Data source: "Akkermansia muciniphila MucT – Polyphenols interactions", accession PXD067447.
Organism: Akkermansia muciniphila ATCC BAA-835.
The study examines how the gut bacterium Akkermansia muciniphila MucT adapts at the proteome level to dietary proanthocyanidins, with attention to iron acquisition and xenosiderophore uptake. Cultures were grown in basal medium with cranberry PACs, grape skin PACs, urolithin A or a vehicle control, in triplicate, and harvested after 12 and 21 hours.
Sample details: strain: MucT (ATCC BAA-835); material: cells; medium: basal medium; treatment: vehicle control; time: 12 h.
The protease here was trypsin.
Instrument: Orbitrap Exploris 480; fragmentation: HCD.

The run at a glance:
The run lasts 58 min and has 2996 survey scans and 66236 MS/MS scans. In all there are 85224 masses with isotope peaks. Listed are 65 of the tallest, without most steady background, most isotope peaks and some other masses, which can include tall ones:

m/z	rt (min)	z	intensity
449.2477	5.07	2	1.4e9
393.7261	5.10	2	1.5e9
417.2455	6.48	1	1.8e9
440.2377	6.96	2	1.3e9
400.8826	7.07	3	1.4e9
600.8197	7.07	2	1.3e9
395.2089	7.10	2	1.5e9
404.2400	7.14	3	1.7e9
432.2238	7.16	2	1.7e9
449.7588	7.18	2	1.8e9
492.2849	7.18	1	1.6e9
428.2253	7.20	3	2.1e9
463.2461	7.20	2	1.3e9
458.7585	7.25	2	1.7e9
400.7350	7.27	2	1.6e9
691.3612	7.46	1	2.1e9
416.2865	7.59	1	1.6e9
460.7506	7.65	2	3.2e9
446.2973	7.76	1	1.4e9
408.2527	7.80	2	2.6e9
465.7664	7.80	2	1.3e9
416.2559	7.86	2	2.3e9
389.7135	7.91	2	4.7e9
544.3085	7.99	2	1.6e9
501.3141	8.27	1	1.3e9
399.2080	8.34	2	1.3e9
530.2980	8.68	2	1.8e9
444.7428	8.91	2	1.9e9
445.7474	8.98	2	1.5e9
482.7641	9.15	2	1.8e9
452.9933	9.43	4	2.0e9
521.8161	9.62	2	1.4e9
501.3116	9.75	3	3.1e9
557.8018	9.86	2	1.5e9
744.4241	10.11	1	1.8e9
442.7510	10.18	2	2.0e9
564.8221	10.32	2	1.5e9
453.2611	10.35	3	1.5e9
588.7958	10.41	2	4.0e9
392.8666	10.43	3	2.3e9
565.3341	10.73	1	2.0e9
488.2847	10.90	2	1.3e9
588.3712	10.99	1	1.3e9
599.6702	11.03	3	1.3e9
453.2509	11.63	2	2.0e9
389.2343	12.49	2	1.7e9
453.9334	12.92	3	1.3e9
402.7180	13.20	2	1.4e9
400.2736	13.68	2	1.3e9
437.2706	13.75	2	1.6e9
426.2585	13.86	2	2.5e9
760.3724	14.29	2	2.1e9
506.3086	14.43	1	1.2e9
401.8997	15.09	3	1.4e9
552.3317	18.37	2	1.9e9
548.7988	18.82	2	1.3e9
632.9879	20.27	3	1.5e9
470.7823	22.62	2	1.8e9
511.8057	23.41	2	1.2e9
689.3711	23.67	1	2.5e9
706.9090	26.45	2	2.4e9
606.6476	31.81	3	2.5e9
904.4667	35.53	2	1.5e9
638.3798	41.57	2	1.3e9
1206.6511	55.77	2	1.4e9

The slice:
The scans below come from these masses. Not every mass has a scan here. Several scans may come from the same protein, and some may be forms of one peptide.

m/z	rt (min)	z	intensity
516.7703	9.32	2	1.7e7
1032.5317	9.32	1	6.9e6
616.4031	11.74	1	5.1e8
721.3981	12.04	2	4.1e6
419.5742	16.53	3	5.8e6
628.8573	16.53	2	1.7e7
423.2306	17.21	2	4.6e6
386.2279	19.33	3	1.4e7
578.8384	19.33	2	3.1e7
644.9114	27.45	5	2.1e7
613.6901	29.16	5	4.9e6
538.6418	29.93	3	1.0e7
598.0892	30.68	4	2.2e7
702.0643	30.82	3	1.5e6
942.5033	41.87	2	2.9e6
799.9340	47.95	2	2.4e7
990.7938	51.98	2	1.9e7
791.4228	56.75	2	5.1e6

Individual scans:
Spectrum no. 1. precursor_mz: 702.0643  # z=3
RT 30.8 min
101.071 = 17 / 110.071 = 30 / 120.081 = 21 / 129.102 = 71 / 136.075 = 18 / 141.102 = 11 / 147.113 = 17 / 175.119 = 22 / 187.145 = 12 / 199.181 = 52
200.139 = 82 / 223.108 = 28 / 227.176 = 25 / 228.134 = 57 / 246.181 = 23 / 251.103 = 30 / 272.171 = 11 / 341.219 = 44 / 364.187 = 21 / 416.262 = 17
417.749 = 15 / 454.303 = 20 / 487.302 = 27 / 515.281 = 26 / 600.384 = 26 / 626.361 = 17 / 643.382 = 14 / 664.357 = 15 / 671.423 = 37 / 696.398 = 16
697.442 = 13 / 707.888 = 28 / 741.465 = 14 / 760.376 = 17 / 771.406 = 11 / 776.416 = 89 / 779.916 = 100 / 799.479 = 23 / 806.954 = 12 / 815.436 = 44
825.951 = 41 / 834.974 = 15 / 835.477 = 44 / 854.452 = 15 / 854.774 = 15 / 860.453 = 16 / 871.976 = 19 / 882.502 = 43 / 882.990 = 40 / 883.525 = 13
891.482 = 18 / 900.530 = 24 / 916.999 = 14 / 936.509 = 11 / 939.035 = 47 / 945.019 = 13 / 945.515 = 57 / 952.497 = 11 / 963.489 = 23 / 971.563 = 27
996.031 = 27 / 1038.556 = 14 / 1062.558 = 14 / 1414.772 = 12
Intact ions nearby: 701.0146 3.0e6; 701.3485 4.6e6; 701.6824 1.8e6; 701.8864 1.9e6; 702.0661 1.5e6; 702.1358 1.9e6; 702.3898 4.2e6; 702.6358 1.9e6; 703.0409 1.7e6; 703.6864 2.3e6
Possible peptides: {"NIILVHGEEKATQALAGALR": "very likely"}
Source protein: Beta-lactamase domain protein (Amuc_0238, B2UMD2)
Peak assignments: [(776.416, "y15^2+"), (200.139, "a2"), (228.134, "b2"), (199.181, "internal II-CO"), (939.035, "y18^2+"), (341.219, "b3"), (882.502, "y17^2+"), (825.951, "y16^2+"), (671.423, "y7"), (110.071, "imm. H"), (707.888, "y14^2+"), (971.563, "y10"), (487.302, "y5"), (600.384, "y6"), (227.176, "internal II"), (900.530, "y9"), (799.479, "y8"), (175.119, "y1"), (454.303, "b4"), (101.071, "imm. Q"), (416.262, "y4"), (626.361, "y18^3+"), (696.398, "prec-NH3^3+"), (1414.772, "y14")]

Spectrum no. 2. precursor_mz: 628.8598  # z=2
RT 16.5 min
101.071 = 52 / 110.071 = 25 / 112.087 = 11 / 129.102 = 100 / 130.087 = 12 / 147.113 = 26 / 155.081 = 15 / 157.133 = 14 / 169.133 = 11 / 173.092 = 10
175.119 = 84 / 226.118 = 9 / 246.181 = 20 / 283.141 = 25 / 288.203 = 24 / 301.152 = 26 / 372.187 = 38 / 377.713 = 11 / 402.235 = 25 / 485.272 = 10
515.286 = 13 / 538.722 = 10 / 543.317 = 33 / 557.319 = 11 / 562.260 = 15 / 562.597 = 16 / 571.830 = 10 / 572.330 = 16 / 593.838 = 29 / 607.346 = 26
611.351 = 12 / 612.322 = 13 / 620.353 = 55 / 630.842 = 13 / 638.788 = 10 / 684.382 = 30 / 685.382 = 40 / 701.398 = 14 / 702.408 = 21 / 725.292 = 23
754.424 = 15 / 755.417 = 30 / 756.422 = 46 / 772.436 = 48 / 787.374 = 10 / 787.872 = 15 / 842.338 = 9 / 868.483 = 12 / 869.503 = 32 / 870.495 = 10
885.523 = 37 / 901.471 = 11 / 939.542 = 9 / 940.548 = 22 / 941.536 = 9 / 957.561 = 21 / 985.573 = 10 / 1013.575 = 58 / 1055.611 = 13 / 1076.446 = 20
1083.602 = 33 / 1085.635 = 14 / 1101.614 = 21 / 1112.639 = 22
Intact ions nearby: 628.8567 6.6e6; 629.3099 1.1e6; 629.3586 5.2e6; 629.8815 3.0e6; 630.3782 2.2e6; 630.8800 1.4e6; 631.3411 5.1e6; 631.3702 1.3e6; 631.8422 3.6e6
Possible peptides: {"ATQALAGALRER": "near certain"}
Source protein: Beta-lactamase domain protein (Amuc_0238, B2UMD2)
Peak assignments: [(175.119, "y1"), (620.353, "prec-NH3^2+"), (101.071, "imm. Q"), (772.436, "y7"), (372.187, "b4"), (885.523, "y8"), (755.417, "y7-NH3"), (684.382, "y6-NH3"), (301.152, "b3"), (283.141, "b3-H2O"), (754.424, "y7-H2O"), (155.081, "b2-H2O"), (701.398, "y6"), (112.087, "imm. R-NH3"), (377.713, "y7-H2O^2+"), (485.272, "b5"), (173.092, "b2"), (939.542, "y9-NH3")]

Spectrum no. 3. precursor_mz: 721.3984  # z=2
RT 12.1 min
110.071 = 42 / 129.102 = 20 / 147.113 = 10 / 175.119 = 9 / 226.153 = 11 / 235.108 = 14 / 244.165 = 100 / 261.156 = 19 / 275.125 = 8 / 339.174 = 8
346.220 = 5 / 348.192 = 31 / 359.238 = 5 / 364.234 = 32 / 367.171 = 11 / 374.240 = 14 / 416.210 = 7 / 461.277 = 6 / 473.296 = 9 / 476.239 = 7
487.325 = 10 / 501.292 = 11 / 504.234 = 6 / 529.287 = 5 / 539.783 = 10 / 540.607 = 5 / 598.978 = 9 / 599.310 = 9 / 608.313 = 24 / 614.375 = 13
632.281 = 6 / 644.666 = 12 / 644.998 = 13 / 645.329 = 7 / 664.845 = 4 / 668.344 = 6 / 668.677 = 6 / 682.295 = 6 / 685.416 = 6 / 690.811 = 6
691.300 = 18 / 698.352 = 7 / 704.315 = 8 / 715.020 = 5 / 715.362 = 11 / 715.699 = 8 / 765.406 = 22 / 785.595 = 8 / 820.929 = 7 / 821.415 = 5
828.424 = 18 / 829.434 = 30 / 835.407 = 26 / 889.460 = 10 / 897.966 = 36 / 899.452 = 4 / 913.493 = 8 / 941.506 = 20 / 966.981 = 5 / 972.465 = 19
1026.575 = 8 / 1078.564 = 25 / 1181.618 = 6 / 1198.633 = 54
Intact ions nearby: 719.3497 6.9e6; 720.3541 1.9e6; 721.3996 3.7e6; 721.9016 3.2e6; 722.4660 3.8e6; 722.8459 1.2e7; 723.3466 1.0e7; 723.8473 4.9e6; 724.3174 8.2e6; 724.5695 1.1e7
Possible peptides: {"ILHHLANNIGDPK": "near certain"}
Source protein: Beta-lactamase domain protein (Amuc_0238, B2UMD2)
Peak assignments: [(244.165, "y2"), (1198.633, "b11"), (110.071, "imm. H"), (364.234, "b3"), (1078.564, "y10"), (608.313, "y11^2+"), (941.506, "y9"), (129.102, "y1-H2O"), (828.424, "y8"), (614.375, "b5"), (501.292, "b4"), (226.153, "y2-H2O"), (539.783, "y10^2+"), (147.113, "y1"), (599.310, "y11-H2O^2+"), (473.296, "a4"), (275.125, "internal HH"), (1026.575, "b9"), (913.493, "b8"), (416.210, "y4"), (685.416, "b6"), (1181.618, "b11-NH3"), (346.220, "b3-H2O")]

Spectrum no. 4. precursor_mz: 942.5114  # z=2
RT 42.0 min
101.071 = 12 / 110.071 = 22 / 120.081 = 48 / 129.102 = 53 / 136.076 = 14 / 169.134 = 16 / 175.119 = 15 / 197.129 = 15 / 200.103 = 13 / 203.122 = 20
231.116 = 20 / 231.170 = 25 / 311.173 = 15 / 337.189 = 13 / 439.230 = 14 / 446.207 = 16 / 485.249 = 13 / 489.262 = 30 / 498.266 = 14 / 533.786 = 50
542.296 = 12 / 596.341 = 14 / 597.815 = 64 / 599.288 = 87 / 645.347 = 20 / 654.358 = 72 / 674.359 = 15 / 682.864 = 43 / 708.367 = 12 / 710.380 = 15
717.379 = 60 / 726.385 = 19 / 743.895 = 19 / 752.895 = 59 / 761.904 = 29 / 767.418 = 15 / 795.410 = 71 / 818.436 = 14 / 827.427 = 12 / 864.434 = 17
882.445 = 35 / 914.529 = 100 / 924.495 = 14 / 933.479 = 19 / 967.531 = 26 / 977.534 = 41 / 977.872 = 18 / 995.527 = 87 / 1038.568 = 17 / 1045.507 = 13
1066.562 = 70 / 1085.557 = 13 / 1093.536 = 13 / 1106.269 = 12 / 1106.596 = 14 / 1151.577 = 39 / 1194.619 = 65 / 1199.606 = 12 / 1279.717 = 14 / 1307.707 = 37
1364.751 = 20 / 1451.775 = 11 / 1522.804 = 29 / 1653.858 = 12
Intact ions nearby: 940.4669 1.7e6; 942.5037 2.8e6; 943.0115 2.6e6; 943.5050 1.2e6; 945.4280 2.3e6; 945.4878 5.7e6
Possible peptides: {"ERQANPVSIAQLGSAMVL": "very likely"}
Source protein: Beta-lactamase domain protein (Amuc_0238, B2UMD2)
Peak assignments: [(599.288, "b5"), (995.527, "b9"), (654.358, "b12^2+"), (795.410, "b7"), (1066.562, "b10"), (1194.619, "b11"), (597.815, "b11^2+"), (717.379, "b14-H2O^2+"), (752.895, "b15-H2O^2+"), (533.786, "b10^2+"), (682.864, "b13^2+"), (1307.707, "b12"), (882.445, "b8"), (489.262, "b9-H2O^2+"), (761.904, "b15^2+"), (1522.804, "b15"), (967.531, "a9"), (231.170, "y2"), (645.347, "b12-H2O^2+"), (231.116, "internal MV"), (203.122, "internal MV-CO"), (726.385, "b14^2+"), (1038.568, "a10"), (864.434, "b8-H2O"), (169.134, "internal PV-CO"), (674.359, "b13-NH3^2+"), (311.173, "internal NPV"), (197.129, "internal PV"), (767.418, "a7"), (818.436, "y8"), (596.341, "internal PVSIAQ"), (1279.717, "a12"), (498.266, "b9^2+"), (485.249, "b4"), (200.103, "internal QA"), (101.071, "imm. Q"), (827.427, "b16^2+"), (1653.858, "b16"), (1451.775, "b14")]

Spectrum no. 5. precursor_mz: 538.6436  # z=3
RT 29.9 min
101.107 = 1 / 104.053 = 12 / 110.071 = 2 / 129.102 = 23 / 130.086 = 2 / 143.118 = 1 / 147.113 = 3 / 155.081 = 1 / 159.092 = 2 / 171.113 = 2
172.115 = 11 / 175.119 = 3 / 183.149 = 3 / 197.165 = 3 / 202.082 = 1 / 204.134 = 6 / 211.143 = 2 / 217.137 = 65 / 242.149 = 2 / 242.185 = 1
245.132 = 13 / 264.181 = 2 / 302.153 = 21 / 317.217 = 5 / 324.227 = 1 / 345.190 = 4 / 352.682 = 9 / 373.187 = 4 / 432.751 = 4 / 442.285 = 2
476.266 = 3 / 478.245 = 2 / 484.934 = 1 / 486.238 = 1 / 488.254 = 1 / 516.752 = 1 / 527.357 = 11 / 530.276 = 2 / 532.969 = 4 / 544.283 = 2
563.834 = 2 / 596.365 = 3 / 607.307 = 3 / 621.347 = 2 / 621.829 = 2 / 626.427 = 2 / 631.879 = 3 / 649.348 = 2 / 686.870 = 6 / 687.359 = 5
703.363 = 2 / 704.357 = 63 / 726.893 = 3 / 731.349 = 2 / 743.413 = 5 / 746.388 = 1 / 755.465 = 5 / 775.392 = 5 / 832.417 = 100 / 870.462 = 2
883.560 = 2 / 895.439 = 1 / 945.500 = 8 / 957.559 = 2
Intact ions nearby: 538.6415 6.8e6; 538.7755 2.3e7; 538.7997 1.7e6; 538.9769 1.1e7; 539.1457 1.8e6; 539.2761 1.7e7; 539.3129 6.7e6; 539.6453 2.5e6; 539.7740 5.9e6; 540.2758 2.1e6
Possible peptides: {"KIMDGWKEVPILGK": "near certain"}
Source protein: Beta-lactamase domain protein (Amuc_0238, B2UMD2)
Peak assignments: [(129.102, "y1-H2O"), (104.053, "imm. M"), (527.357, "y5"), (204.134, "y2"), (686.870, "y12^2+"), (317.217, "y3"), (743.413, "y13^2+"), (755.465, "y7"), (532.969, "prec-NH3^3+"), (147.113, "y1"), (626.427, "y6"), (130.086, "y1-NH3"), (731.349, "b6"), (563.834, "y10^2+"), (159.092, "imm. W"), (883.560, "y8"), (544.283, "b9^2+"), (703.363, "a6"), (649.348, "b11^2+"), (621.347, "y11^2+"), (264.181, "y5^2+"), (442.285, "y8^2+"), (488.254, "b4"), (101.107, "a1"), (242.185, "b2"), (486.238, "b8-NH3^2+")]
Probably mixed in: MIGAPMMGIR, 2+, precursor 538.77. Ions: y1 175.119, b2 245.132, b3 302.153, b4 373.187, y4 476.266, y5 607.307, y6 704.357, y7 775.392, y8 832.417, y9 945.500

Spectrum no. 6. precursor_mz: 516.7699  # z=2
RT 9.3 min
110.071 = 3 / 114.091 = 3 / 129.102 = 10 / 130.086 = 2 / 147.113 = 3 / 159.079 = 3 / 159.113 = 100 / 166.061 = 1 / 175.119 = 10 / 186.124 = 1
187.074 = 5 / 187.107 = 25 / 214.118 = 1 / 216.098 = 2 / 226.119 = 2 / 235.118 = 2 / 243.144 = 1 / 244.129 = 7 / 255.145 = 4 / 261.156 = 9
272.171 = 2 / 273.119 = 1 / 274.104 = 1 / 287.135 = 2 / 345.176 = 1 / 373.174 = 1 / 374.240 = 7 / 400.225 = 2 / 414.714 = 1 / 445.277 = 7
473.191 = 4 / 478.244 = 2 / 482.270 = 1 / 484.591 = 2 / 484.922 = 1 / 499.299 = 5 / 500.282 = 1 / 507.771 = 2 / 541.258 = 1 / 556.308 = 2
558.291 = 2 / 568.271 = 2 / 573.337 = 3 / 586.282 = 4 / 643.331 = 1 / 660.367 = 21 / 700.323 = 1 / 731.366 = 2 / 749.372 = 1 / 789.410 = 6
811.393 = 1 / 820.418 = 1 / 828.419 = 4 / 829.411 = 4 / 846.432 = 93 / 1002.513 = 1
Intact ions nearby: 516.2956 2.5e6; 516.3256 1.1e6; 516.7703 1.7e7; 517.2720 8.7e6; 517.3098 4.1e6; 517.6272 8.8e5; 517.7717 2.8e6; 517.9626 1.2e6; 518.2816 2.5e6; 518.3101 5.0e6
Possible peptides: {"SVGESQALNK": "near certain"}
Source protein: Beta-lactamase domain protein (Amuc_0238, B2UMD2)
Peak assignments: [(159.113, "a2"), (846.432, "y8"), (187.107, "b2"), (660.367, "y6"), (129.102, "y1-H2O"), (261.156, "y2"), (445.277, "y4"), (244.129, "b3"), (374.240, "y3"), (789.410, "y7"), (828.419, "y8-H2O"), (829.411, "y8-NH3"), (147.113, "y1"), (573.337, "y5"), (226.119, "b3-H2O"), (287.135, "internal SQA"), (216.098, "internal SQ"), (556.308, "y5-NH3"), (130.086, "y1-NH3"), (274.104, "internal GES"), (243.144, "y2-H2O"), (414.714, "y8-H2O^2+"), (373.174, "b4"), (345.176, "a4")]

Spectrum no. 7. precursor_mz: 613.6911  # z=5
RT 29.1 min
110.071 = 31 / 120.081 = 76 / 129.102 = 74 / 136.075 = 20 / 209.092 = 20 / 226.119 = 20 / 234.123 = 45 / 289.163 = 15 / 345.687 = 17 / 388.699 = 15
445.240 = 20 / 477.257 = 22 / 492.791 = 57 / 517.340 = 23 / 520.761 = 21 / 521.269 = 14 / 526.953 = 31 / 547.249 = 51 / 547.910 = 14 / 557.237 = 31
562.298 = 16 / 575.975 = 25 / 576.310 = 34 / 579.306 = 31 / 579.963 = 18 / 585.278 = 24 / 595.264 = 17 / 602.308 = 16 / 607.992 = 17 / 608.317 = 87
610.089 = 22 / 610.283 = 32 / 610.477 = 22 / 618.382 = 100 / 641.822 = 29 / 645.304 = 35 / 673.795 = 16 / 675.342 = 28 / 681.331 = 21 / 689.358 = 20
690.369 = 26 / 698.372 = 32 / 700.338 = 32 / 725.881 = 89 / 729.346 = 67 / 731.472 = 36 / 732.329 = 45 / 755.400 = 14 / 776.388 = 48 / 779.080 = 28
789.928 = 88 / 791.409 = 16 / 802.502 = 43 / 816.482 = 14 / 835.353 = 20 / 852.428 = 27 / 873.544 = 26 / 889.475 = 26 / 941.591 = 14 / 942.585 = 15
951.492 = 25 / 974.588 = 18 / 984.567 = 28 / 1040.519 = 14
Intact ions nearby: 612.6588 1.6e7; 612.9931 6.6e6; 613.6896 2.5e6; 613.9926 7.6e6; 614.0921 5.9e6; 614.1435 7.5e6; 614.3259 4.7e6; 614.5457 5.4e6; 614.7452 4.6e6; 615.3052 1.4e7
Possible peptides: {"IREMDSFSGHADHGELLEYFDRTGGPK": "very likely"}
Source protein: Beta-lactamase domain protein (Amuc_0238, B2UMD2)
Peak assignments: [(120.081, "imm. F"), (129.102, "y1-H2O"), (729.346, "y20^3+"), (732.329, "b6"), (645.304, "b5"), (698.372, "y12^2+"), (700.338, "y19^3+"), (610.283, "prec-NH3^5+"), (110.071, "imm. H"), (557.237, "b15^3+"), (641.822, "y11^2+"), (585.278, "y10^2+"), (610.089, "prec-H2O^5+"), (681.331, "y18^3+"), (520.761, "y9^2+"), (689.358, "y12-H2O^2+"), (136.075, "imm. Y"), (835.353, "b15^2+"), (791.409, "y14^2+"), (673.795, "b12^2+"), (1040.519, "y9")]
Probably mixed in: NFKAEVYVLTKEEGGR, 3+, precursor 613.99. Ions: y3 289.163, y5 547.249, y6 675.342, y7 776.388, b7 852.428, y8 889.475, b8 951.492

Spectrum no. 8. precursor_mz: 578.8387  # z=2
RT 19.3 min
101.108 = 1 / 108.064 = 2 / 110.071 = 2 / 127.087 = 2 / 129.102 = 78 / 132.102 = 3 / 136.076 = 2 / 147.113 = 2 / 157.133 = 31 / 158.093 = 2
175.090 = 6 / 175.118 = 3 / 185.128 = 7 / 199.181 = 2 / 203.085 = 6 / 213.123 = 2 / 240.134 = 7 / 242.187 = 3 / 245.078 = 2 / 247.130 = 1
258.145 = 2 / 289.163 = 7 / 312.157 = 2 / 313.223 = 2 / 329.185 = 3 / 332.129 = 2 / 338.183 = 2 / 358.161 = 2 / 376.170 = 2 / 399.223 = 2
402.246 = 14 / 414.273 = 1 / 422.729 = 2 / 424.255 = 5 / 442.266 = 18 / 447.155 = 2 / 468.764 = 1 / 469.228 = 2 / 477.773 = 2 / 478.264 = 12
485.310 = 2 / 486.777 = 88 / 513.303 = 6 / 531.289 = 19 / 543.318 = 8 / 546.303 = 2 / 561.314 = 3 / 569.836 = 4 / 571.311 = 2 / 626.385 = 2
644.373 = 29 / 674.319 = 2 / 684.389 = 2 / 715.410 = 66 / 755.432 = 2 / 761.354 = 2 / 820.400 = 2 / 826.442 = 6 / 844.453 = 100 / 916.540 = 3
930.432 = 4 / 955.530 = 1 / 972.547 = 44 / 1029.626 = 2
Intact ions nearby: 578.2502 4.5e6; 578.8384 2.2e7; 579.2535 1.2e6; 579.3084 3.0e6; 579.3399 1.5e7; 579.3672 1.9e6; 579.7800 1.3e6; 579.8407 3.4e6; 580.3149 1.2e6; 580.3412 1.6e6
Possible peptides: {"AIKEALELGGR": "near certain"}
Source protein: Beta-lactamase domain protein (Amuc_0238, B2UMD2)
Peak assignments: [(844.453, "y8"), (486.777, "y9^2+"), (715.410, "y7"), (972.547, "y9"), (157.133, "a2"), (644.373, "y6"), (531.289, "y5"), (442.266, "b4"), (402.246, "y4"), (478.264, "y9-NH3^2+"), (543.318, "y10^2+"), (185.128, "b2"), (240.134, "internal KE-H2O"), (289.163, "y3"), (826.442, "y8-H2O"), (513.303, "b5"), (424.255, "b4-H2O"), (569.836, "prec-H2O^2+"), (175.118, "y1"), (242.187, "internal IK"), (329.185, "internal KEA"), (258.145, "internal KE"), (313.223, "b3"), (626.385, "b6"), (755.432, "b7"), (477.773, "y9-H2O^2+"), (422.729, "y8^2+"), (158.093, "y1-NH3"), (485.310, "a5"), (414.273, "a4"), (955.530, "y9-NH3"), (101.108, "imm. K")]

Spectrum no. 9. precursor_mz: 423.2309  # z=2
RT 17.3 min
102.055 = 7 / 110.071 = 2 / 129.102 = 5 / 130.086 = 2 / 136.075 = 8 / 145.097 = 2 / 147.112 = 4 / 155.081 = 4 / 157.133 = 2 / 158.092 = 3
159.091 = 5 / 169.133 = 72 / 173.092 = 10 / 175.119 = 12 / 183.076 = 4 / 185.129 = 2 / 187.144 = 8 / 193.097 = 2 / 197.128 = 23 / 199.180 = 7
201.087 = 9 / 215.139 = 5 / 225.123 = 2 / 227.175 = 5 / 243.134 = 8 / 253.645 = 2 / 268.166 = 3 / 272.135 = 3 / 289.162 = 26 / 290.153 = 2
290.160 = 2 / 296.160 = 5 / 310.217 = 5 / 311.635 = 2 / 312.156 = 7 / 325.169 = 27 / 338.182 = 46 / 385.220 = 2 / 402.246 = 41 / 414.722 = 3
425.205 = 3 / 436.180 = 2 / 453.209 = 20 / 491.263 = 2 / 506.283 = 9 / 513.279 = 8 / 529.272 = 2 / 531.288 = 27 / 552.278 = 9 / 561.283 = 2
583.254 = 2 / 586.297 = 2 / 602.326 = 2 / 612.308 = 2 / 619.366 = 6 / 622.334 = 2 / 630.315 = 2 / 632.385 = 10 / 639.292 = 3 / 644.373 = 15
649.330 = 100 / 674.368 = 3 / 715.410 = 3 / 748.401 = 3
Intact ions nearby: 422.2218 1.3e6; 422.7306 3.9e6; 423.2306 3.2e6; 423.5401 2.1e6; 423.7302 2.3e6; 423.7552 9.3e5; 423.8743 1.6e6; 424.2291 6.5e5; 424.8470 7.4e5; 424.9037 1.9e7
Possible peptides: {"EALELGGR at M+1": "near certain"}
Source protein: Beta-lactamase domain protein (Amuc_0238, B2UMD2)
Peak assignments: [(402.246, "y4"), (531.288, "y5"), (289.162, "y3"), (644.373, "y6"), (175.119, "y1"), (173.092, "a2"), (201.087, "b2"), (513.279, "y5-H2O"), (102.055, "a1"), (296.160, "b3-H2O"), (183.076, "b2-H2O"), (272.135, "y3-NH3"), (715.410, "y7"), (158.092, "y1-NH3"), (425.205, "b4-H2O"), (385.220, "y4-NH3")]

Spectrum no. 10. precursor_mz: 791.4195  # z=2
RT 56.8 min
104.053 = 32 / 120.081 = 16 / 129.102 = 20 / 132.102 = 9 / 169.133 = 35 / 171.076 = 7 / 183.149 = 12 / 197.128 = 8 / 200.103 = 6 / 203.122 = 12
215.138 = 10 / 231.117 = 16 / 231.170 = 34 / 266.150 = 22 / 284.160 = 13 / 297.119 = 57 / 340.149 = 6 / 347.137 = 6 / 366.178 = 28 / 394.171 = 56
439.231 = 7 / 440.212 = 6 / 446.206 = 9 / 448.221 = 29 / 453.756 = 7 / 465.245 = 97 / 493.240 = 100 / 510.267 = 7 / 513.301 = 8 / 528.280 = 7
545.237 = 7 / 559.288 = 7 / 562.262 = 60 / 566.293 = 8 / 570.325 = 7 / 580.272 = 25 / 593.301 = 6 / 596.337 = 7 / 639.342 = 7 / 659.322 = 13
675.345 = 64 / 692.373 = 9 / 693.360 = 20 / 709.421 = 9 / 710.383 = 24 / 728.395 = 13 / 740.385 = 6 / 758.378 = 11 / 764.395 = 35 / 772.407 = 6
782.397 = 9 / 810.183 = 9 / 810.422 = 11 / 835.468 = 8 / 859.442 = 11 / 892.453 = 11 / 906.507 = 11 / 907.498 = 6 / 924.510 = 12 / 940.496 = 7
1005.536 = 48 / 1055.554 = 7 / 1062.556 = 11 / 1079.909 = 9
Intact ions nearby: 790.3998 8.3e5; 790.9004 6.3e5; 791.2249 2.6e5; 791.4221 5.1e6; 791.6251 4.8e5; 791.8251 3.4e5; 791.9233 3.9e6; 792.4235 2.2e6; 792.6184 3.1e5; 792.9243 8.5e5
Relative to scan 4, the neutral mass is about 302.18 Da lighter. The peaks in common include scan 4's y2. Moved by the same mass: that scan's b8 to 580.272 (b6 here), b10 to 764.395 (b8 here), b11 to 892.453 (b9 here), b12 to 1005.536 (b10 here).
Possible peptides: {"(-17.03)-QANPVSIAQLGSAMVL": "near certain"}
Source protein: Beta-lactamase domain protein (Amuc_0238, B2UMD2)
Peak assignments: [(493.240, "b5"), (465.245, "a5"), (675.345, "b7-H2O"), (562.262, "b6-H2O"), (297.119, "b3"), (394.171, "b4"), (1005.536, "b10"), (764.395, "b8"), (169.133, "internal PV-CO"), (231.170, "y2"), (104.053, "imm. M"), (366.178, "a4"), (580.272, "b6"), (266.150, "internal PVS-H2O"), (693.360, "b7"), (231.117, "internal MV"), (284.160, "internal PVS"), (203.122, "internal MV-CO"), (892.453, "b9"), (1062.556, "b11"), (132.102, "y1"), (197.128, "internal PV"), (596.337, "internal PVSIAQ"), (559.288, "y6-H2O"), (200.103, "internal AQ"), (347.137, "internal GSAM")]

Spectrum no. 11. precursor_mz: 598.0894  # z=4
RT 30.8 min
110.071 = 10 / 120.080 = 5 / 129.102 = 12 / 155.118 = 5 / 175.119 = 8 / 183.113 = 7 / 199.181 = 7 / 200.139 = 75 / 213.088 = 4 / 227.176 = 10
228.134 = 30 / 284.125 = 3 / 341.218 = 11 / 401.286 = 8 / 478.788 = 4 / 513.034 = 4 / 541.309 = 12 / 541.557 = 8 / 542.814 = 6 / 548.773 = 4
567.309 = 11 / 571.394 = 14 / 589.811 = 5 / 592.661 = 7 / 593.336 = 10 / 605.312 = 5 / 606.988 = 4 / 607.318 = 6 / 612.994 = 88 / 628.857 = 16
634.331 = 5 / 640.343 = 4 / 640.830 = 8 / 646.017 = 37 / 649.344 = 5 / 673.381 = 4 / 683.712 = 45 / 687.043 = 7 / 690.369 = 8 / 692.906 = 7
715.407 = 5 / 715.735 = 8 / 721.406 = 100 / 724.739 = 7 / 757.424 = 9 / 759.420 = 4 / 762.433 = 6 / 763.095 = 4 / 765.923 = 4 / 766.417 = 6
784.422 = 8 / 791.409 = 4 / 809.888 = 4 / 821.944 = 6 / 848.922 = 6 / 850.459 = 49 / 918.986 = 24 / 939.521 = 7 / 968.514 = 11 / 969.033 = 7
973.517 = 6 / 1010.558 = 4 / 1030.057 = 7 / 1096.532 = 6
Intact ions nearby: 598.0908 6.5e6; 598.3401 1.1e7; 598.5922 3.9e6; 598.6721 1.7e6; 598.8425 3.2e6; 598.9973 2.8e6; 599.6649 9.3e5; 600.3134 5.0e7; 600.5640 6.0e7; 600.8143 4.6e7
Relative to scan 1, this peptide measures about 285.16 Da heavier. The peaks in common include that scan's b2, b3 and y1. Moved by the same mass, divided by the ion's charge: that scan's y14^2+ to 850.459 (y16^2+ here), y15^2+ to 918.986 (y17^2+ here), y16^2+ to 968.514 (y18^2+ here), y18^3+ to 721.406 (y20^3+ here).
Possible peptides: {"NIILVHGEEKATQALAGALRER": "near certain"}
Source protein: Beta-lactamase domain protein (Amuc_0238, B2UMD2)
Peak assignments: [(721.406, "y20^3+"), (612.994, "y17^3+"), (200.139, "a2"), (850.459, "y16^2+"), (683.712, "y19^3+"), (646.017, "y18^3+"), (228.134, "b2"), (918.986, "y17^2+"), (628.857, "y12^2+"), (541.309, "y20^4+"), (968.514, "y18^2+"), (341.218, "b3"), (593.336, "y11^2+"), (110.071, "imm. H"), (227.176, "internal II"), (757.424, "y14^2+"), (541.557, "y20^4+ isotope"), (175.119, "y1"), (199.181, "internal II-CO"), (692.906, "y13^2+"), (542.814, "y10^2+"), (821.944, "y15^2+"), (513.034, "y19^4+"), (478.788, "y9^2+")]

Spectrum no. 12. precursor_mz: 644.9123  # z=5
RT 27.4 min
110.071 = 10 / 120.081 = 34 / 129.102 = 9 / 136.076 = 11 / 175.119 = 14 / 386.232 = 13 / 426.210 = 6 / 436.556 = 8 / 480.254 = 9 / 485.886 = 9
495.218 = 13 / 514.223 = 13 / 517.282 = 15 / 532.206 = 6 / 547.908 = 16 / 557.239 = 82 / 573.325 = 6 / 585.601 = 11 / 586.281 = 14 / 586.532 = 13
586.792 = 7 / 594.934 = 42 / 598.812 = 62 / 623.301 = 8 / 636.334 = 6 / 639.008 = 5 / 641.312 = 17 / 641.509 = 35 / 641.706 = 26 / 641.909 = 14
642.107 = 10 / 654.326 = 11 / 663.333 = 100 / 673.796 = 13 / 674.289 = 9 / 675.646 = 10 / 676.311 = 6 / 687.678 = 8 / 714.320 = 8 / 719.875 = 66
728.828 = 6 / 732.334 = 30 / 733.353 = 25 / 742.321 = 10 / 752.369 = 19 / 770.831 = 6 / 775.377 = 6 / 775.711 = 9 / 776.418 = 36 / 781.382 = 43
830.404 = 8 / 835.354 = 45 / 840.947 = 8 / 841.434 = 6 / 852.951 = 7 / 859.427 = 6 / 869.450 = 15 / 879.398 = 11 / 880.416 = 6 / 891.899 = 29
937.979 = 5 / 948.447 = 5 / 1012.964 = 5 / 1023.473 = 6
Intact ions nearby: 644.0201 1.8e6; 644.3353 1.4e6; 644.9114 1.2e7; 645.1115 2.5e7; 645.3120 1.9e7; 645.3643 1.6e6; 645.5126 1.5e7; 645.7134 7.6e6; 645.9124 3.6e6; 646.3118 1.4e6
Compared with scan 7, the neutral mass is about 156.11 Da heavier. Shared peaks include scan 7's b6, b12^2+, b15^2+ and b15^3+. Moved by the same mass, divided by the ion's charge: that scan's y9^2+ to 598.812 (y10^2+ here), y10^2+ to 663.333 (y11^2+ here), y11^2+ to 719.875 (y12^2+ here), y12^2+ to 776.418 (y13^2+ here), y14^2+ to 869.450 (y15^2+ here).
Possible peptides: {"IREMDSFSGHADHGELLEYFDRTGGPKR": "near certain"}
Source protein: Beta-lactamase domain protein (Amuc_0238, B2UMD2)
Peak assignments: [(663.333, "y11^2+"), (557.239, "b15^3+"), (719.875, "y12^2+"), (598.812, "y10^2+"), (835.354, "b15^2+"), (781.382, "y21^3+"), (594.934, "b16^3+"), (776.418, "y13^2+"), (641.509, "prec-NH3^5+"), (120.081, "imm. F"), (732.334, "b6"), (891.899, "b16^2+"), (641.706, "prec-NH3^5+ isotope"), (752.369, "y20^3+"), (641.312, "prec-H2O^5+"), (517.282, "y9^2+"), (869.450, "y15^2+"), (641.909, "prec-NH3^5+ 2nd isotope"), (175.119, "y1"), (514.223, "b14^3+"), (386.232, "y7^2+"), (495.218, "b13^3+"), (673.796, "b12^2+"), (654.326, "y11-H2O^2+"), (136.076, "imm. Y"), (879.398, "b7"), (110.071, "imm. H"), (642.107, "prec-NH3^5+ 3rd isotope"), (742.321, "b13^2+"), (675.646, "b18^3+"), (480.254, "y12^3+"), (830.404, "y22^3+"), (714.320, "b6-H2O"), (840.947, "y14^2+"), (687.678, "y18^3+"), (770.831, "b14^2+"), (948.447, "b17^2+"), (1012.964, "b18^2+"), (937.979, "y16^2+")]

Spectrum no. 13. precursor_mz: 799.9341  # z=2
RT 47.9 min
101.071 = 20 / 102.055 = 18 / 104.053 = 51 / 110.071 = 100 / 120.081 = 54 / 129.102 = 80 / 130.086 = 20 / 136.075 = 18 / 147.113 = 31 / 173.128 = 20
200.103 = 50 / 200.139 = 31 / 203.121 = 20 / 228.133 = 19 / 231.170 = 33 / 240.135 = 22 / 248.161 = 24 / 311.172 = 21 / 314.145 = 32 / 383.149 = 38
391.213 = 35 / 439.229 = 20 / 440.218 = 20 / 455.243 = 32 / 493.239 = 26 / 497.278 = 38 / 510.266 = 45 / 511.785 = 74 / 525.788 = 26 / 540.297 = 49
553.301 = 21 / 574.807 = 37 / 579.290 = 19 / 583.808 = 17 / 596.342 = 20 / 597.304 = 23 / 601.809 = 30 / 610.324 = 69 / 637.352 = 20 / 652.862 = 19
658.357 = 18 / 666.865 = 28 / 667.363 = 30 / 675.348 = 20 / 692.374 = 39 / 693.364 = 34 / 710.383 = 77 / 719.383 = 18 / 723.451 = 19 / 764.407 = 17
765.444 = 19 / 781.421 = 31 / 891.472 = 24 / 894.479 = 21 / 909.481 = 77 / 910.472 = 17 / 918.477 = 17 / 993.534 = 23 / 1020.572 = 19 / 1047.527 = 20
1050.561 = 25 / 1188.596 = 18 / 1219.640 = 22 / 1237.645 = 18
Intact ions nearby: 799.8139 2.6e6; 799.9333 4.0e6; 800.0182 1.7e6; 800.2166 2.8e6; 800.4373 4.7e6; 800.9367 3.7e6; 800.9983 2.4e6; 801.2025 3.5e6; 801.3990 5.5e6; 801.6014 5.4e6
Compared with scan 10, the neutral mass is about 17.03 Da heavier. The peaks in common include that scan's y2. Moved by the same mass: that scan's b3 to 314.145, b5 to 510.266, b6 to 597.304, b7 to 710.383, b8 to 781.421.
Possible peptides: {"QANPVSIAQLGSAMVL": "near certain"}
Source protein: Beta-lactamase domain protein (Amuc_0238, B2UMD2)
Peak assignments: [(710.383, "b7"), (909.481, "b9"), (104.053, "imm. M"), (200.103, "b2"), (510.266, "b5"), (692.374, "b7-H2O"), (693.364, "b7-NH3"), (231.170, "y2"), (314.145, "b3"), (781.421, "b8"), (493.239, "b5-NH3"), (891.472, "b9-H2O"), (597.304, "b6"), (1219.640, "b13-H2O"), (311.172, "internal NPV"), (101.071, "a1"), (596.342, "internal PVSIAQ"), (579.290, "b6-H2O"), (1237.645, "b13")]

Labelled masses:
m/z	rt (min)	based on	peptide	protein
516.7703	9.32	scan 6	SVGESQALNK	Beta-lactamase domain protein (B2UMD2)
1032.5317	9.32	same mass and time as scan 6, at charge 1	SVGESQALNK	Beta-lactamase domain protein (B2UMD2)
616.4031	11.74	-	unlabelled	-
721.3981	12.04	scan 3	ILHHLANNIGDPK	Beta-lactamase domain protein (B2UMD2)
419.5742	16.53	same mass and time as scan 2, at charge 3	ATQALAGALRER	Beta-lactamase domain protein (B2UMD2)
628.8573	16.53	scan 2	ATQALAGALRER	Beta-lactamase domain protein (B2UMD2)
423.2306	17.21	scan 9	EALELGGR at M+1	Beta-lactamase domain protein (B2UMD2)
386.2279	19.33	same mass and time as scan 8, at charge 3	AIKEALELGGR	Beta-lactamase domain protein (B2UMD2)
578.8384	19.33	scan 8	AIKEALELGGR	Beta-lactamase domain protein (B2UMD2)
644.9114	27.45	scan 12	IREMDSFSGHADHGELLEYFDRTGGPKR	Beta-lactamase domain protein (B2UMD2)
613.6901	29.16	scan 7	IREMDSFSGHADHGELLEYFDRTGGPK	Beta-lactamase domain protein (B2UMD2)
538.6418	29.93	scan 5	KIMDGWKEVPILGK	Beta-lactamase domain protein (B2UMD2)
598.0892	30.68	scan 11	NIILVHGEEKATQALAGALRER	Beta-lactamase domain protein (B2UMD2)
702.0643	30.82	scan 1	NIILVHGEEKATQALAGALR	Beta-lactamase domain protein (B2UMD2)
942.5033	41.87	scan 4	ERQANPVSIAQLGSAMVL	Beta-lactamase domain protein (B2UMD2)
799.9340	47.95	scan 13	QANPVSIAQLGSAMVL	Beta-lactamase domain protein (B2UMD2)
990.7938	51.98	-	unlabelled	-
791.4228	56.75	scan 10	(-17.03)-QANPVSIAQLGSAMVL	Beta-lactamase domain protein (B2UMD2)

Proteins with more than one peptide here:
- Scans 1, 2, 3, 4, 5, 6, 7, 8, 9, 10, 11, 12 and 13: 12 peptides of Beta-lactamase domain protein (Amuc_0238, B2UMD2). These scans cover residues 237-247, 325-334, 353-365, 382-395 and 403-468 of its 468 residues.